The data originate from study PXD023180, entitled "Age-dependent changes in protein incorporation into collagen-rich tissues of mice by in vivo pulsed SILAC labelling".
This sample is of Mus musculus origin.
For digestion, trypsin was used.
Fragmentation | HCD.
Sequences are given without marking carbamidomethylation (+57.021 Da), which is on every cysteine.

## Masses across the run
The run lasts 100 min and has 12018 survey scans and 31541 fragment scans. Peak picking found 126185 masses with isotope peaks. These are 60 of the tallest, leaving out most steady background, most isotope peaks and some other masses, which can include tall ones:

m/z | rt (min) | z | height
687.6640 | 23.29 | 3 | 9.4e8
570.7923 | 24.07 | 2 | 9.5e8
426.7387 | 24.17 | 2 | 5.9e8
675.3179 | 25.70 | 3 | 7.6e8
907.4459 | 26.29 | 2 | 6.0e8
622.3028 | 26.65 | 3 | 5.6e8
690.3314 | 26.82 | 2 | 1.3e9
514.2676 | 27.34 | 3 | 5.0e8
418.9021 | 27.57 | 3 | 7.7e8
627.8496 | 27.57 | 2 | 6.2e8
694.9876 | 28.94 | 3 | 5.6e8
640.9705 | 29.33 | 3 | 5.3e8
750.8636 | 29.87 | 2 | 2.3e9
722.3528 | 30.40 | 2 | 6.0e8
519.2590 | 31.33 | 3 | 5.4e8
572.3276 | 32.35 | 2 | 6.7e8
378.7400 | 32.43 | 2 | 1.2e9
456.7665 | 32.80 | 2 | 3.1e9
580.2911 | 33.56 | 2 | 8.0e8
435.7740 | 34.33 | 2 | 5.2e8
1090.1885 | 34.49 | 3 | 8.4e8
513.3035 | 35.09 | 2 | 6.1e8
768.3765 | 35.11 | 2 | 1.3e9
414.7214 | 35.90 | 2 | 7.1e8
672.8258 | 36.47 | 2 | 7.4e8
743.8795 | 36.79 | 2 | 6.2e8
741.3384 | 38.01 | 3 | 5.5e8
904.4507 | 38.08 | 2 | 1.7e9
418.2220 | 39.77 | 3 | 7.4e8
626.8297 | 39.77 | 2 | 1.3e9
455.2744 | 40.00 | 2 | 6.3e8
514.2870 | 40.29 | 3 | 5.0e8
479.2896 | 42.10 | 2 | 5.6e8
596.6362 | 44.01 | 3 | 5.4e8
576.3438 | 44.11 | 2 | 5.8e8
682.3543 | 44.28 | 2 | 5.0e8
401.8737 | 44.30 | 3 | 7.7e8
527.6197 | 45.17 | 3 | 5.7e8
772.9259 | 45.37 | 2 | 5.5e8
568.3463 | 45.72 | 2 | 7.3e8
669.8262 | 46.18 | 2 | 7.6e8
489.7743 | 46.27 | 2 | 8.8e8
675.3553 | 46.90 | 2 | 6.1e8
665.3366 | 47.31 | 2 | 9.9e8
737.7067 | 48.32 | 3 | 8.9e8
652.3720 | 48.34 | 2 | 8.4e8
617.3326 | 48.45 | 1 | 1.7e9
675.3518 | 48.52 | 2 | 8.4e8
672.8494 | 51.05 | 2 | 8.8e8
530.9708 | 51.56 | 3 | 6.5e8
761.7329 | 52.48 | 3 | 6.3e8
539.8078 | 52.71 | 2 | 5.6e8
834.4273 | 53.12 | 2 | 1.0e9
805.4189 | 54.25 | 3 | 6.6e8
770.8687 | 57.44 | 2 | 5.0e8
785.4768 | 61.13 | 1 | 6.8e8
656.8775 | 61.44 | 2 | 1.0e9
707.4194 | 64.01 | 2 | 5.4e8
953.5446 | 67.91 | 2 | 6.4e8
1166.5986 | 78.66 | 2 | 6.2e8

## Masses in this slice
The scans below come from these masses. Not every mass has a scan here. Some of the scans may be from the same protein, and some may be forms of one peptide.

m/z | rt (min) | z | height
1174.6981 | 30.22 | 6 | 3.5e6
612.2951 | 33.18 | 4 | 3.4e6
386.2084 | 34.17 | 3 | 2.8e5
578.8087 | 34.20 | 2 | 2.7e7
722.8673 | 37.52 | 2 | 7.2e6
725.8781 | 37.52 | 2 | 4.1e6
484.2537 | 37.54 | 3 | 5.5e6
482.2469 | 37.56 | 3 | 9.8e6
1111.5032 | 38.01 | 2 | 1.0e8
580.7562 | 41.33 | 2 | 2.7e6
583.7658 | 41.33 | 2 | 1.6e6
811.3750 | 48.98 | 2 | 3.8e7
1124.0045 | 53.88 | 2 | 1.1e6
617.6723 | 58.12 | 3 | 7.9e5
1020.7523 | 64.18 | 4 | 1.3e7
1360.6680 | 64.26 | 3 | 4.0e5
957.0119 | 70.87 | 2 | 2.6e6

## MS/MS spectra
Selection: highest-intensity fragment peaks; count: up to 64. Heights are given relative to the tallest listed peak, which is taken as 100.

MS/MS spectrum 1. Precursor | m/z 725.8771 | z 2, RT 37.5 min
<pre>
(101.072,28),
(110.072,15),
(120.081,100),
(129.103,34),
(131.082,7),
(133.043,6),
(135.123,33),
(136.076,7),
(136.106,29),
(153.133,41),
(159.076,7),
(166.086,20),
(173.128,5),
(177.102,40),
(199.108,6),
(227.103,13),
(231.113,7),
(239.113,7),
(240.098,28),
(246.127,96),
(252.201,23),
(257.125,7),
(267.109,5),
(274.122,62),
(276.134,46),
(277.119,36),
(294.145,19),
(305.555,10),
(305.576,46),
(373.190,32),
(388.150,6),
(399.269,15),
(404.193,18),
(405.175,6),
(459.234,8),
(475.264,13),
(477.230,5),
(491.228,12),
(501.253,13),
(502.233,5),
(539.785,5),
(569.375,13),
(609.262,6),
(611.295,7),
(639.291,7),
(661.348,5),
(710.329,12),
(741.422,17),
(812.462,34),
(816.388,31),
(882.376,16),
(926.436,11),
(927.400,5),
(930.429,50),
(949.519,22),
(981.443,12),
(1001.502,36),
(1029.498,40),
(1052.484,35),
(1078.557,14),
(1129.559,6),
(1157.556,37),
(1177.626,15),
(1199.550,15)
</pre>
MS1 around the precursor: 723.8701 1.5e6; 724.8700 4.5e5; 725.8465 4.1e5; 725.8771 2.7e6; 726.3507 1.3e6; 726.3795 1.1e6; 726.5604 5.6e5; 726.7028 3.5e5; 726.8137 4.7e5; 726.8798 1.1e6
Top candidate: CLVEHAGDVAFVK[+6.0201]
Confidence in the match: 99%
Other candidates: nothing close
What each peak is: y1 +K[+6.0201] = 153.133, y2 +V = 252.201, y3 +F = 399.269, y5 +VA = 569.375, y7 +GD = 741.422, y8 +A = 812.462, y9 +H = 949.519, y9(2+) = 475.264, y10 +E = 1078.557, y10(2+) = 539.785, y11 +V = 1177.626, b2 +CL = 274.122, b3 +V = 373.190, b4 +E = 502.233, b5 +H = 639.291, b6 +A = 710.329, b8 +GD = 882.376, b9 +V = 981.443, b9(2+) = 491.228, b10 +A = 1052.484, b11 +F = 1199.550, y1-18 = 135.123, y1-17 = 136.106, a1 = 133.043, a2 = 246.127, a5 = 611.295, internal EH-28 = 239.113, internal EH = 267.109, imm. H = 110.072, imm. F = 120.081

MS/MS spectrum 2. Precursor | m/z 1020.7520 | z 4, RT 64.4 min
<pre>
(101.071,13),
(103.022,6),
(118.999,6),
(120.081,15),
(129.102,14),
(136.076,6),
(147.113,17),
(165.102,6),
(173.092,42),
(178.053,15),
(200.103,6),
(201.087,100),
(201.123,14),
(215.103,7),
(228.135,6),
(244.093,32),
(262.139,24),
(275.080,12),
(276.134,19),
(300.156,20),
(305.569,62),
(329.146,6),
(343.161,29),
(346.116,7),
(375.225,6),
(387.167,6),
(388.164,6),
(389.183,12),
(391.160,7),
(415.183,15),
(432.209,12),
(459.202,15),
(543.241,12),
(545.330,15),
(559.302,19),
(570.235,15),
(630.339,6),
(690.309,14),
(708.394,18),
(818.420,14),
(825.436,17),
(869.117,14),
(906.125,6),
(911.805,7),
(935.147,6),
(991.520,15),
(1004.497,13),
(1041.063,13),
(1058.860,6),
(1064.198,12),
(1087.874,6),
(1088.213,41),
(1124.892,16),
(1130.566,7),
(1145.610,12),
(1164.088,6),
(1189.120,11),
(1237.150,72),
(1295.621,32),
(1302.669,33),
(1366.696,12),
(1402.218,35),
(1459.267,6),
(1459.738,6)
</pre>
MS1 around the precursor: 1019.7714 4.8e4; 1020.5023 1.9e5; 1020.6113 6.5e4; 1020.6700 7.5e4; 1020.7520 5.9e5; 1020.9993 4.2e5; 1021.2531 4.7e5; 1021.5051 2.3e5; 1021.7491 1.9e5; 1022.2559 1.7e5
Top candidate: AEVDQFQACNLAQMPSHAVMVRPDTNIFTVYGLLDK at M+1
Confidence in the match: 40%
Other candidates: none of these, probability 60%
What each peak is: y1 +K = 147.113, y2 +D = 262.139, y3 +L = 375.225, y5 +GL = 545.330, y6 +Y = 708.394, y17(2+) = 991.520, y18(2+) +V = 1041.063, y22(2+) = 1237.150, y23(2+) +M = 1302.669, y24(2+) +Q = 1366.696, y25(2+) +A = 1402.218, y25(3+) = 935.147, y28(3+) +CNL = 1064.198, y29(3+) +A = 1087.874, y30(3+) +Q = 1130.566, b2 +AE = 201.087, b3 +V = 300.156, b4 +D = 415.183, b5 +Q = 543.241, b6 +F = 690.309, y1-18 = 129.102, a2 = 173.092, internal QA = 200.103, internal TV = 201.123, internal VD = 215.103, internal NL = 228.135, internal DQ = 244.093, internal CN = 275.080, internal QF = 276.134, internal VDQ = 343.161, internal ACN = 346.116, internal CNL = 388.164, internal DQF = 391.160, internal ACNL = 459.202, imm. Q = 101.071, imm. F = 120.081, imm. Y = 136.076, y29(3+) iso1 = 1088.213

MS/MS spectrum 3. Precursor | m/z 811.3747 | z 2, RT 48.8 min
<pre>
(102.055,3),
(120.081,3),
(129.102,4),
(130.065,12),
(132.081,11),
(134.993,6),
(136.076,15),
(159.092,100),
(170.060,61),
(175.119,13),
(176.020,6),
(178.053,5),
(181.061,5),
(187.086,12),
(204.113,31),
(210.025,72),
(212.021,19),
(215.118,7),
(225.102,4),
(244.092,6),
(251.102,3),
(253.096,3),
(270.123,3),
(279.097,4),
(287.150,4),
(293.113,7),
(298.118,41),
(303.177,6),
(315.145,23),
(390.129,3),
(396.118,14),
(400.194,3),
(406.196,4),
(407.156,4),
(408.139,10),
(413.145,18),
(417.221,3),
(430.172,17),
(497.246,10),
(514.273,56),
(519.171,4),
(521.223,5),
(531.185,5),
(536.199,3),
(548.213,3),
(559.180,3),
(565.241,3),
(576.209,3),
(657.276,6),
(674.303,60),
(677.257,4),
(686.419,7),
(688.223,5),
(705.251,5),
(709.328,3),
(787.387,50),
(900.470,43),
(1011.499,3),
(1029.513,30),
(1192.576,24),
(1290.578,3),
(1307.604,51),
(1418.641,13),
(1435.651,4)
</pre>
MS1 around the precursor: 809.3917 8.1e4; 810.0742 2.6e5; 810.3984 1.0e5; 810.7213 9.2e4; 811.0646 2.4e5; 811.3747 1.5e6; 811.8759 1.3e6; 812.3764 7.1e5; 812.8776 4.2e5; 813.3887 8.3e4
Top candidate: WQDYELLCPNGAR
Confidence in the match: 99%
Other candidates: nothing close
What each peak is: y1 +R = 175.119, y3 +GA = 303.177, y4 +N = 417.221, y5 +P = 514.273, y6 +C = 674.303, y7 +L = 787.387, y8 +L = 900.470, y9 +E = 1029.513, y10 +Y = 1192.576, y11 +D = 1307.604, y12 +Q = 1435.651, b2 +WQ = 315.145, b3 +D = 430.172, y4-17 = 400.194, y5-17 = 497.246, y6-17 = 657.276, y9-18 = 1011.499, y11-17 = 1290.578, y12-17 = 1418.641, y12-18(2+) = 709.328, b2-17 = 298.118, b3-17 = 413.145, b4-17 = 576.209, b5-17 = 705.251, a2 = 287.150, internal QD = 244.092, internal DY-28 = 251.102, internal DY = 279.097, internal YE = 293.113, internal DYE-18 = 390.129, internal YEL = 406.196, internal QDY = 407.156, internal DYE = 408.139, internal DYEL = 521.223, internal QDYE = 536.199, imm. E = 102.055, imm. Y = 136.076, imm. W = 159.092

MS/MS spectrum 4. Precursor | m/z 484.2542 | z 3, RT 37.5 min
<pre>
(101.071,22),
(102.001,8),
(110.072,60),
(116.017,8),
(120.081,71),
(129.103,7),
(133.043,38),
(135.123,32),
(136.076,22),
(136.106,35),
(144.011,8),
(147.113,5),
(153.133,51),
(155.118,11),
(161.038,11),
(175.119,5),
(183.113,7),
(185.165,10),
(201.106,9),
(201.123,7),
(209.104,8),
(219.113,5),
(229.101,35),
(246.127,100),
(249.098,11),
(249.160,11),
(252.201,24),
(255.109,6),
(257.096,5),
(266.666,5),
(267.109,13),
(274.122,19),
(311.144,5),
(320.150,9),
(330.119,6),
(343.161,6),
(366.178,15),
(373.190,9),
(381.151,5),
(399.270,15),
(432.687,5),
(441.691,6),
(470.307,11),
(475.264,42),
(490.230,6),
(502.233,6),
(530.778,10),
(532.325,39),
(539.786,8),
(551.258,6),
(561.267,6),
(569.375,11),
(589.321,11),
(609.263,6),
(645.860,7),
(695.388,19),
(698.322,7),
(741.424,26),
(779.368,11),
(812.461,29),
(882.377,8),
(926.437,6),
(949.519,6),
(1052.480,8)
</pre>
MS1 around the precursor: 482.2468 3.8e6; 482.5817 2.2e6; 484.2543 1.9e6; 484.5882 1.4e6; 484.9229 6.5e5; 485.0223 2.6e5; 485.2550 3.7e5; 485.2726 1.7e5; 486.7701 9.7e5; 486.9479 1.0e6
The same neutral mass as scan 1, at another charge and at about the same time. Recurring here: scan 1's y2, y3, y5, y7, y8, y9, y9(2+) and y10(2+).
Top candidate: CLVEHAGDVAFVK[+6.0201]
Confidence in the match: 99%
Other candidates: nothing close
What each peak is: y1 +K[+6.0201] = 153.133, y2 +V = 252.201, y3 +F = 399.270, y4 +A = 470.307, y5 +V = 569.375, y7 +GD = 741.424, y8 +A = 812.461, y9 +H = 949.519, y9(2+) = 475.264, y10(2+) +E = 539.786, y11(2+) +V = 589.321, y12(2+) +L = 645.860, b2 +CL = 274.122, b3 +V = 373.190, b4 +E = 502.233, b5(2+) +H = 320.150, b8 +AGD = 882.377, b8(2+) = 441.691, b10 +VA = 1052.480, y1-18 = 135.123, y1-17 = 136.106, y10-18(2+) = 530.778, b5-18(2+) = 311.144, b8-18(2+) = 432.687, a1 = 133.043, a2 = 246.127, internal HA = 209.104, internal AF = 219.113, internal EH-18 = 249.098, internal EH = 267.109, internal AGDV = 343.161, internal VEH = 366.178, internal HAGD = 381.151, imm. H = 110.072, imm. F = 120.081

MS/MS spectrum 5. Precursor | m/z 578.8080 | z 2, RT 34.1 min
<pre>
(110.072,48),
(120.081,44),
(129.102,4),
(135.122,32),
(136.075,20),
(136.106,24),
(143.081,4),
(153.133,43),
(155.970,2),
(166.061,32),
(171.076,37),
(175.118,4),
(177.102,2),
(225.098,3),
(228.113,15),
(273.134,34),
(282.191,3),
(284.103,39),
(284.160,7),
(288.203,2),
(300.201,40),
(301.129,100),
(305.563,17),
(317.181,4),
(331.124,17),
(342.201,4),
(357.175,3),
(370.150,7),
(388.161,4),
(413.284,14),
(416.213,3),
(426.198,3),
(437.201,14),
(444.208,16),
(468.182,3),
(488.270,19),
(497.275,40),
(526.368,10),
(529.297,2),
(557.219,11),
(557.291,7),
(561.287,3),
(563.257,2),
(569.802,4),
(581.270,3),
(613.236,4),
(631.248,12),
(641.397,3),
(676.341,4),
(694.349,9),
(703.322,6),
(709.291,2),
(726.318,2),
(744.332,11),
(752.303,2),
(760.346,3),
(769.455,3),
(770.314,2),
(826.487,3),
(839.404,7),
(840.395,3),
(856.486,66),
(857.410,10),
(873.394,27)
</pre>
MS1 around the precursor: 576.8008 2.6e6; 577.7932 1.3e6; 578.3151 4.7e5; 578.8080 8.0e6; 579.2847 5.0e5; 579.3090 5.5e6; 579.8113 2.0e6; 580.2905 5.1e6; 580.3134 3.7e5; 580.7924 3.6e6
Top candidate: YHSQDLLFK[+6.0201]
Confidence in the match: 99%
Other candidates: nothing close
What each peak is: y1 +K[+6.0201] = 153.133, y2 +F = 300.201, y3 +L = 413.284, y4 +L = 526.368, y5 +D = 641.397, y6 +Q = 769.455, y7 +S = 856.486, y8(2+) +H = 497.275, b2 +YH = 301.129, b3 +S = 388.161, b5 +QD = 631.248, b6 +L = 744.332, b7 +L = 857.410, y1-18 = 135.122, y1-17 = 136.106, y2-18 = 282.191, y8-18(2+) = 488.270, b3-18 = 370.150, b5-18 = 613.236, b6-18 = 726.318, b7-18 = 839.404, b7-17 = 840.395, a2 = 273.134, p-18(2+) = 569.802, internal HS = 225.098, internal SQD = 331.124, internal DLL = 342.201, internal QDL = 357.175, internal SQDL = 444.208, internal HSQD = 468.182, imm. H = 110.072, imm. F = 120.081, imm. Y = 136.075

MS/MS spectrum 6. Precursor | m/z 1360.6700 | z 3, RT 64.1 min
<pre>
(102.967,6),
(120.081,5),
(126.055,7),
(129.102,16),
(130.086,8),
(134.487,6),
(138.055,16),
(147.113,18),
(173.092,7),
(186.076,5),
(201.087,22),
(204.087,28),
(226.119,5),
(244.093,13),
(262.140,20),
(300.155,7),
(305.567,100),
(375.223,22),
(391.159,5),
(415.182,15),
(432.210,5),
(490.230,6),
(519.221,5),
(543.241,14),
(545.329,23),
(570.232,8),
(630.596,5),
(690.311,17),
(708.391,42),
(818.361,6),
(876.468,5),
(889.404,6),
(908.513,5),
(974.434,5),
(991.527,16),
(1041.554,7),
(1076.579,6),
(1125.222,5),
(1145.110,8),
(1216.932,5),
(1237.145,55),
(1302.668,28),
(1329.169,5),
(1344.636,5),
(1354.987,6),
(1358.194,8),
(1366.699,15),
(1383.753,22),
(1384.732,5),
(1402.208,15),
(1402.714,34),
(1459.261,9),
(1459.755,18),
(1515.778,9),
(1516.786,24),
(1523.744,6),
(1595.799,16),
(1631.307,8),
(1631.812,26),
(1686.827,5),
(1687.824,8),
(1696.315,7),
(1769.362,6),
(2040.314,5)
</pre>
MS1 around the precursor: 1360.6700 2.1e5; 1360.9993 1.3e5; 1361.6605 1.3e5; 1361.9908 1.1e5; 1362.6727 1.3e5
Top candidate: AEVDQFQACNLAQMPSHAVMVRPDTNIFTVYGLLDK at M+1
Confidence in the match: 95%
Other candidates: nothing close
What each peak is: y1 +K = 147.113, y2 +D = 262.140, y3 +L = 375.223, y5 +GL = 545.329, y6 +Y = 708.391, y8 +TV = 908.513, y12 = 1383.753, y15(2+) +RPD = 876.468, y17(2+) +MV = 991.527, y19(2+) +AV = 1076.579, y20(2+) +H = 1145.110, y22(2+) +PS = 1237.145, y23(2+) +M = 1302.668, y24(2+) +Q = 1366.699, y25(2+) +A = 1402.208, y27(2+) +NL = 1515.778, y29(2+) +AC = 1631.307, b2 +AE = 201.087, b3 +V = 300.155, b4 +D = 415.182, b5 +Q = 543.241, b6 +F = 690.311, b7 +Q = 818.361, b8 +A = 889.404, y1-18 = 129.102, y1-17 = 130.086, y24-17(2+) = 1358.194, y30-17(2+) = 1686.827, a2 = 173.092, internal DQ = 244.093, internal DQF = 391.159, internal VDQF = 490.230, internal DQFQ = 519.221, imm. F = 120.081, y25(2+) iso1 = 1402.714, y29(2+) iso1 = 1631.812

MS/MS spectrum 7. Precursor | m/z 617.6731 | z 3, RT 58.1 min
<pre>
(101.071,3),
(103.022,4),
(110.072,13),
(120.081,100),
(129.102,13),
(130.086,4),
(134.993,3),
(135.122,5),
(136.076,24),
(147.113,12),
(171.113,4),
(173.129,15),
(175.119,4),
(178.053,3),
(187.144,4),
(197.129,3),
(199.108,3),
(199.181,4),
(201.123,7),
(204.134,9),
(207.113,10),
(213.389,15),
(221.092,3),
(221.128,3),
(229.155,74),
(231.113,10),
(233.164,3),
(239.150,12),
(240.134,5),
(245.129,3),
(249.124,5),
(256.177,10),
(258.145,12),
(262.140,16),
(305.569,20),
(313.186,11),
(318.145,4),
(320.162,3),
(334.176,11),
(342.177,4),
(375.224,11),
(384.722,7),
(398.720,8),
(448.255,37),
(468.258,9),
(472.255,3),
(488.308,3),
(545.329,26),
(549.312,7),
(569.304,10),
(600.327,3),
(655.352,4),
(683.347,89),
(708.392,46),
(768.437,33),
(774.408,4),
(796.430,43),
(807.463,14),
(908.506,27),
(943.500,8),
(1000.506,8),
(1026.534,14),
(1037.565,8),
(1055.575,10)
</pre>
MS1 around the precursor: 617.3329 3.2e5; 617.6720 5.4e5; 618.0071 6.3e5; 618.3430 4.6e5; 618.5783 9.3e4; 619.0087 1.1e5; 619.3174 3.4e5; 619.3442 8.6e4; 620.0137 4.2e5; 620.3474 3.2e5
Top candidate: VRPDTNIFTVYGLLDK
Confidence in the match: 99%
Other candidates: nothing close
What each peak is: y1 +K = 147.113, y2 +D = 262.140, y3 +L = 375.224, y4 +L = 488.308, y5 +G = 545.329, y6 +Y = 708.392, y7 +V = 807.463, y8 +T = 908.506, y9 +F = 1055.575, b2 +VR = 256.177, b4 +PD = 468.258, b5 +T = 569.304, b6 +N = 683.347, b6(2+) = 342.177, b7 +I = 796.430, b7(2+) = 398.720, b8 +F = 943.500, b8(2+) = 472.255, y1-18 = 129.102, y1-17 = 130.086, y9-18 = 1037.565, b2-17 = 239.150, b2-17(2+) = 120.081, b9-18 = 1026.534, a6 = 655.352, a7 = 768.437, internal GL = 171.113, internal TV-28 = 173.129, internal TV = 201.123, internal YG = 221.092, internal FT-28 = 221.128, internal FT-18 = 231.113, internal FT = 249.124, internal VYG = 320.162, internal YGL = 334.176, imm. Y = 136.076

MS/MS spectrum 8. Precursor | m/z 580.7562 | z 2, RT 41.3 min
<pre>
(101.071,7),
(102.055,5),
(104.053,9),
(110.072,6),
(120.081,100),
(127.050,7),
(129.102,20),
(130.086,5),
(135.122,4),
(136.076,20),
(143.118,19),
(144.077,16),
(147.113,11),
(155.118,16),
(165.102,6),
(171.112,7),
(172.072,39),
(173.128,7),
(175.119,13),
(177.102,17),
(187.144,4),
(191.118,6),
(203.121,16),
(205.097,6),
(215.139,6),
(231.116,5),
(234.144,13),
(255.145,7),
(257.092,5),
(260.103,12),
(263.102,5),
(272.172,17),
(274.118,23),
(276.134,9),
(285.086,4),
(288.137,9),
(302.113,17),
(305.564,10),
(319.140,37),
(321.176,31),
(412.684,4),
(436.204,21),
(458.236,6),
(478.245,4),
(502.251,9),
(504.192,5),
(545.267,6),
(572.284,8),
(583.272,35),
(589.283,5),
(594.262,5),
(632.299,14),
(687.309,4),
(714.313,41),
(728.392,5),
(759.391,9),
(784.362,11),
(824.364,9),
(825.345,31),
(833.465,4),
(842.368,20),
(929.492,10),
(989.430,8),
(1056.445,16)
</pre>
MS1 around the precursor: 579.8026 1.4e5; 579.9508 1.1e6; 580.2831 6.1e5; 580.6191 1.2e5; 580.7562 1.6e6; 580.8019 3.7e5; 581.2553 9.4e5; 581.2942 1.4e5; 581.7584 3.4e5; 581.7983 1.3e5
Top candidate: NGFQMFDSSK
Confidence in the match: 99%
Other candidates: nothing close
What each peak is: y1 +K = 147.113, y2 +S = 234.144, y3 +S = 321.176, y4 +D = 436.204, y5 +F = 583.272, y6 +M = 714.313, y7 +Q = 842.368, y8 +F = 989.430, b2 +NG = 172.072, b3 +F = 319.140, y1-18 = 129.102, y1-17 = 130.086, y7-18 = 824.364, y7-17 = 825.345, y7-18(2+) = 412.684, b3-17 = 302.113, a2 = 144.077, internal GF-28 = 177.102, internal GF = 205.097, internal QM = 260.103, internal FD = 263.102, internal FQ = 276.134, imm. Q = 101.071, imm. M = 104.053, imm. F = 120.081

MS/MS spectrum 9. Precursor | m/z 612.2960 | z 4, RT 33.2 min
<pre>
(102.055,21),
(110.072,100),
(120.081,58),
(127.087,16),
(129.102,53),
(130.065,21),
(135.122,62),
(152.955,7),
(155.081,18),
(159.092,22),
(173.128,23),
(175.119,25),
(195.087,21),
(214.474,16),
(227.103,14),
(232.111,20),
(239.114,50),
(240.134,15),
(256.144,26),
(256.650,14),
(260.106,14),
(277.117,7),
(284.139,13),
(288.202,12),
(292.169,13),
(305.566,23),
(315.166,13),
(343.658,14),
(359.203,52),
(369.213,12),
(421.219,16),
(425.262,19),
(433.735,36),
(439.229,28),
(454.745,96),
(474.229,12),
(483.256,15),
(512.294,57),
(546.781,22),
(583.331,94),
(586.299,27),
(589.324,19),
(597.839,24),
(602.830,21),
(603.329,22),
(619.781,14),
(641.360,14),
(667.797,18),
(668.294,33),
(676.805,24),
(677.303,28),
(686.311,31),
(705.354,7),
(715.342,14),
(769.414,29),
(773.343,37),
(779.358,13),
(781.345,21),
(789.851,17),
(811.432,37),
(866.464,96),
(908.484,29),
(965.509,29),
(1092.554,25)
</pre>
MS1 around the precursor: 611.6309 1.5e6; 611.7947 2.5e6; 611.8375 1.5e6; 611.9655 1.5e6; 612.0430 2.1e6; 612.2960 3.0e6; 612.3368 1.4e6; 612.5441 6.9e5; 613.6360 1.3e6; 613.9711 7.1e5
Top candidate: HTTVFENTNGHNPEPWASHLR at M+2
Confidence in the match: 98%
Other candidates: nothing close
What each peak is: y1 +R = 175.119, y2 +L = 288.202, y3 +H = 425.262, y4 +S = 512.294, y4(2+) = 256.650, y5 +A = 583.331, y5(2+) = 292.169, y6 +W = 769.414, y7 +P = 866.464, y7(2+) = 433.735, y9 +PE = 1092.554, y9(2+) = 546.781, b2 +HT = 239.114, b4 +TV = 439.229, b5 +F = 586.299, b6 +E = 715.342, b11(2+) = 619.781, b12(2+) +N = 676.805, b14(2+) +PE = 789.851, b4-18 = 421.219, b12-18(2+) = 667.797, b12-17(2+) = 668.294, b14-17(2+) = 781.345, internal GH = 195.087, internal PE = 227.103, internal PW-28 = 256.144, internal FE = 277.117, internal PW = 284.139, imm. E = 102.055, imm. H = 110.072, imm. F = 120.081, imm. W = 159.092, b12(2+) iso1 = 677.303

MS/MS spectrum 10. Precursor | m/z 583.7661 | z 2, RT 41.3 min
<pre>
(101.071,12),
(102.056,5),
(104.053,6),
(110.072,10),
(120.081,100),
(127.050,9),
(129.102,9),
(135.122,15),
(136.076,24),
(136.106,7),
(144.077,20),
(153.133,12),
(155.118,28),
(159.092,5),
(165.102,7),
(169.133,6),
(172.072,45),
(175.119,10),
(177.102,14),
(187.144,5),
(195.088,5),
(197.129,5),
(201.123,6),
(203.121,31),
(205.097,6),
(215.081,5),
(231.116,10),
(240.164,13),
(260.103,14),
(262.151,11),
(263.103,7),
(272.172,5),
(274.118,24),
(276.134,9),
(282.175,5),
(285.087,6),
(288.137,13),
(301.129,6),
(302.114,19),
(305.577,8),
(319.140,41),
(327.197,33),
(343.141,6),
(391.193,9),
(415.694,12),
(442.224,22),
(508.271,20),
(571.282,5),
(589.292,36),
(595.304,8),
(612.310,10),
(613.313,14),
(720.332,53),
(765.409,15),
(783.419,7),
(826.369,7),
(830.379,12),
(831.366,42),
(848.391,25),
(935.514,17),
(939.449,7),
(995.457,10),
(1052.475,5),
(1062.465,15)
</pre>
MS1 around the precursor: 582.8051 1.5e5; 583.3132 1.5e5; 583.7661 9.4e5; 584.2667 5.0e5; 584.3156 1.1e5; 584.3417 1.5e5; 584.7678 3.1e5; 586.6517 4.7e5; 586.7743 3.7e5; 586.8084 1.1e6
Compared with scan 8, the neutral mass is about 6.02 Da heavier. Shared peaks include that scan's b2 and b3. Shifted by that mass: that scan's y1 to 153.133, y2 to 240.164, y3 to 327.197, y4 to 442.224, y5 to 589.292.
Top candidate: NGFQMFDSSK[+6.0201]
Confidence in the match: 99%
Other candidates: nothing close
What each peak is: y1 +K[+6.0201] = 153.133, y2 +S = 240.164, y3 +S = 327.197, y4 +D = 442.224, y5 +F = 589.292, y6 +M = 720.332, y7 +Q = 848.391, y8 +F = 995.457, y9 +G = 1052.475, b2 +NG = 172.072, b3 +F = 319.140, y1-18 = 135.122, y1-17 = 136.106, y5-18 = 571.282, y7-18 = 830.379, y7-17 = 831.366, y7-18(2+) = 415.694, b3-18 = 301.129, b3-17 = 302.114, a2 = 144.077, internal GF-28 = 177.102, internal GF = 205.097, internal QM = 260.103, internal FD = 263.103, internal FQ = 276.134, imm. Q = 101.071, imm. M = 104.053, imm. F = 120.081

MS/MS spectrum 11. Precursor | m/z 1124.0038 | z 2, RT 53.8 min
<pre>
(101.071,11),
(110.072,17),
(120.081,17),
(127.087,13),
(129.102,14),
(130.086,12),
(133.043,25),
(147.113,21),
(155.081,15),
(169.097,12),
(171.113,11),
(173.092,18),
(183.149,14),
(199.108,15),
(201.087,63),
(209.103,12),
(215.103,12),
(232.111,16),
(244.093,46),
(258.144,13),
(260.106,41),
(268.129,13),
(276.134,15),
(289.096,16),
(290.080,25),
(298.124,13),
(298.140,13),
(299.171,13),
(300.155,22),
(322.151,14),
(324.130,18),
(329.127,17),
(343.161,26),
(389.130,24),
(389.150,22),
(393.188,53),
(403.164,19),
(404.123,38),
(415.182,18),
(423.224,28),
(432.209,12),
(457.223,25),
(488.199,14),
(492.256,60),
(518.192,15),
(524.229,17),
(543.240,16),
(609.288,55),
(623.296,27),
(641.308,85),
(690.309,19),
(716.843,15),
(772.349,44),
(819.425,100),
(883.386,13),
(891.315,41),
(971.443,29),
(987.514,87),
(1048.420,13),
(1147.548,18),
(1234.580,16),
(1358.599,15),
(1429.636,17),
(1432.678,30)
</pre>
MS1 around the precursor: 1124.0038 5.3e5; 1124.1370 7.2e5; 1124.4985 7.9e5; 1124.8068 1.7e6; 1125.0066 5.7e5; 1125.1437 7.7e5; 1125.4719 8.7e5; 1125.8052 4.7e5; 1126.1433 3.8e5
Top candidate: AEVDQFQACNLAQMPSHAVM
Confidence in the match: 99%
Other candidates: nothing close
What each peak is: y4 = 457.223, y6 +PS = 641.308, y7 +M = 772.349, y9 +AQ = 971.443, y12 +CNL = 1358.599, y13 +A = 1429.636, b2 +AE = 201.087, b3 +V = 300.155, b4 +D = 415.182, b5 +Q = 543.240, b6 +F = 690.309, y6-18 = 623.296, y8-17 = 883.386, a2 = 173.092, internal NLA = 299.171, internal PSH = 322.151, internal VDQ = 343.161, internal PSHA = 393.188, internal PSHAV = 492.256, imm. Q = 101.071, imm. H = 110.072, imm. F = 120.081, imm. C(cam) = 133.043

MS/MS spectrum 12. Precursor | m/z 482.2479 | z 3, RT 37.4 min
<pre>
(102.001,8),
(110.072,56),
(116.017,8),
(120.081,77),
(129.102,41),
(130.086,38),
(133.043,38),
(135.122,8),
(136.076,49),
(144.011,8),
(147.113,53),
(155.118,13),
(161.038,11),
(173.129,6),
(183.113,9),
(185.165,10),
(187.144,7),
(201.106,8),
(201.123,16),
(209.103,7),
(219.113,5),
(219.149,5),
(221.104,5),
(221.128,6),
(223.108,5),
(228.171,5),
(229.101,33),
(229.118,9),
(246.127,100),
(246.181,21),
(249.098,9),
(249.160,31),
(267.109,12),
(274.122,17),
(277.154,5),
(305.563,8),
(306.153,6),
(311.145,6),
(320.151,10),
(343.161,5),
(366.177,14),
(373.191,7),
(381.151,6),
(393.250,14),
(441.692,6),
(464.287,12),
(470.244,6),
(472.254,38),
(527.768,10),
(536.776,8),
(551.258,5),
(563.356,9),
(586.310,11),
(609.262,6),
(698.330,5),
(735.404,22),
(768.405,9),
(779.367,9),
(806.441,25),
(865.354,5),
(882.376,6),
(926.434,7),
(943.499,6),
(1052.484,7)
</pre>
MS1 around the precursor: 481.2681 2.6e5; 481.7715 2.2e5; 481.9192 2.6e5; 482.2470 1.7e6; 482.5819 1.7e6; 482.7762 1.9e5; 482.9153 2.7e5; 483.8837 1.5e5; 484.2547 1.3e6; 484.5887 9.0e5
Relative to scan 1, the neutral mass is about 6.02 Da lighter. Recurring here: scan 1's b2, b3, b8 and b10. Moved by the same mass: that scan's y1 to 147.113, y2 to 246.181, y3 to 393.250, y5 to 563.356, y7 to 735.404.
Top candidate: CLVEHAGDVAFVK
Confidence in the match: 99%
Other candidates: nothing close
What each peak is: y1 +K = 147.113, y2 +V = 246.181, y3 +F = 393.250, y4 +A = 464.287, y5 +V = 563.356, y7 +GD = 735.404, y8 +A = 806.441, y9 +H = 943.499, y9(2+) = 472.254, y10(2+) +E = 536.776, y11(2+) +V = 586.310, b2 +CL = 274.122, b3 +V = 373.191, b5(2+) +EH = 320.151, b8 +AGD = 882.376, b8(2+) = 441.692, b10 +VA = 1052.484, y1-18 = 129.102, y1-17 = 130.086, y2-18 = 228.171, y10-18(2+) = 527.768, b5-18(2+) = 311.145, a1 = 133.043, a2 = 246.127, internal VE-28 = 201.123, internal HA = 209.103, internal AF = 219.113, internal VE = 229.118, internal EH-18 = 249.098, internal EH = 267.109, internal AGDV = 343.161, internal VEH = 366.177, internal HAGD = 381.151, imm. H = 110.072, imm. F = 120.081

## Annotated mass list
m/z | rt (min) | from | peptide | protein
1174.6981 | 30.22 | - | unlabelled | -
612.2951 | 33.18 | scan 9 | HTTVFENTNGHNPEPWASHLR at M+2 | Meltf
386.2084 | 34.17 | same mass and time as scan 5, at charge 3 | YHSQDLLFK[+6.0201] | Meltf
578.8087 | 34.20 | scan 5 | YHSQDLLFK[+6.0201] | Meltf
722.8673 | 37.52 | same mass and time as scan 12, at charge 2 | CLVEHAGDVAFVK | Meltf
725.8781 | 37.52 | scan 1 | CLVEHAGDVAFVK[+6.0201] | Meltf
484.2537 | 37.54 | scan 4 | CLVEHAGDVAFVK[+6.0201] | Meltf
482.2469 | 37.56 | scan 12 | CLVEHAGDVAFVK | Meltf
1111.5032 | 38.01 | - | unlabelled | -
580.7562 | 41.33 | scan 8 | NGFQMFDSSK | Meltf
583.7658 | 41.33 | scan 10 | NGFQMFDSSK[+6.0201] | Meltf
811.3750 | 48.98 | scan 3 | WQDYELLCPNGAR | Meltf
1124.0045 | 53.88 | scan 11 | AEVDQFQACNLAQMPSHAVM | Meltf
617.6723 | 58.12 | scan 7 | VRPDTNIFTVYGLLDK | Meltf
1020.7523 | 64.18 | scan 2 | AEVDQFQACNLAQMPSHAVMVRPDTNIFTVYGLLDK at M+1 (only a guess) | Meltf, if the peptide is right
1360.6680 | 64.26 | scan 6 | AEVDQFQACNLAQMPSHAVMVRPDTNIFTVYGLLDK at M+1 | Meltf
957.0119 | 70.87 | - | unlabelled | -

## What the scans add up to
- Scans 1, 3, 4, 5, 6, 7, 8, 9, 10, 11 and 12: 8 peptides of Melanotransferrin (Meltf, Q9R0R1). These scans cover residues 562-644 and 656-674 of its 738 residues. Scan 2 may belong here too.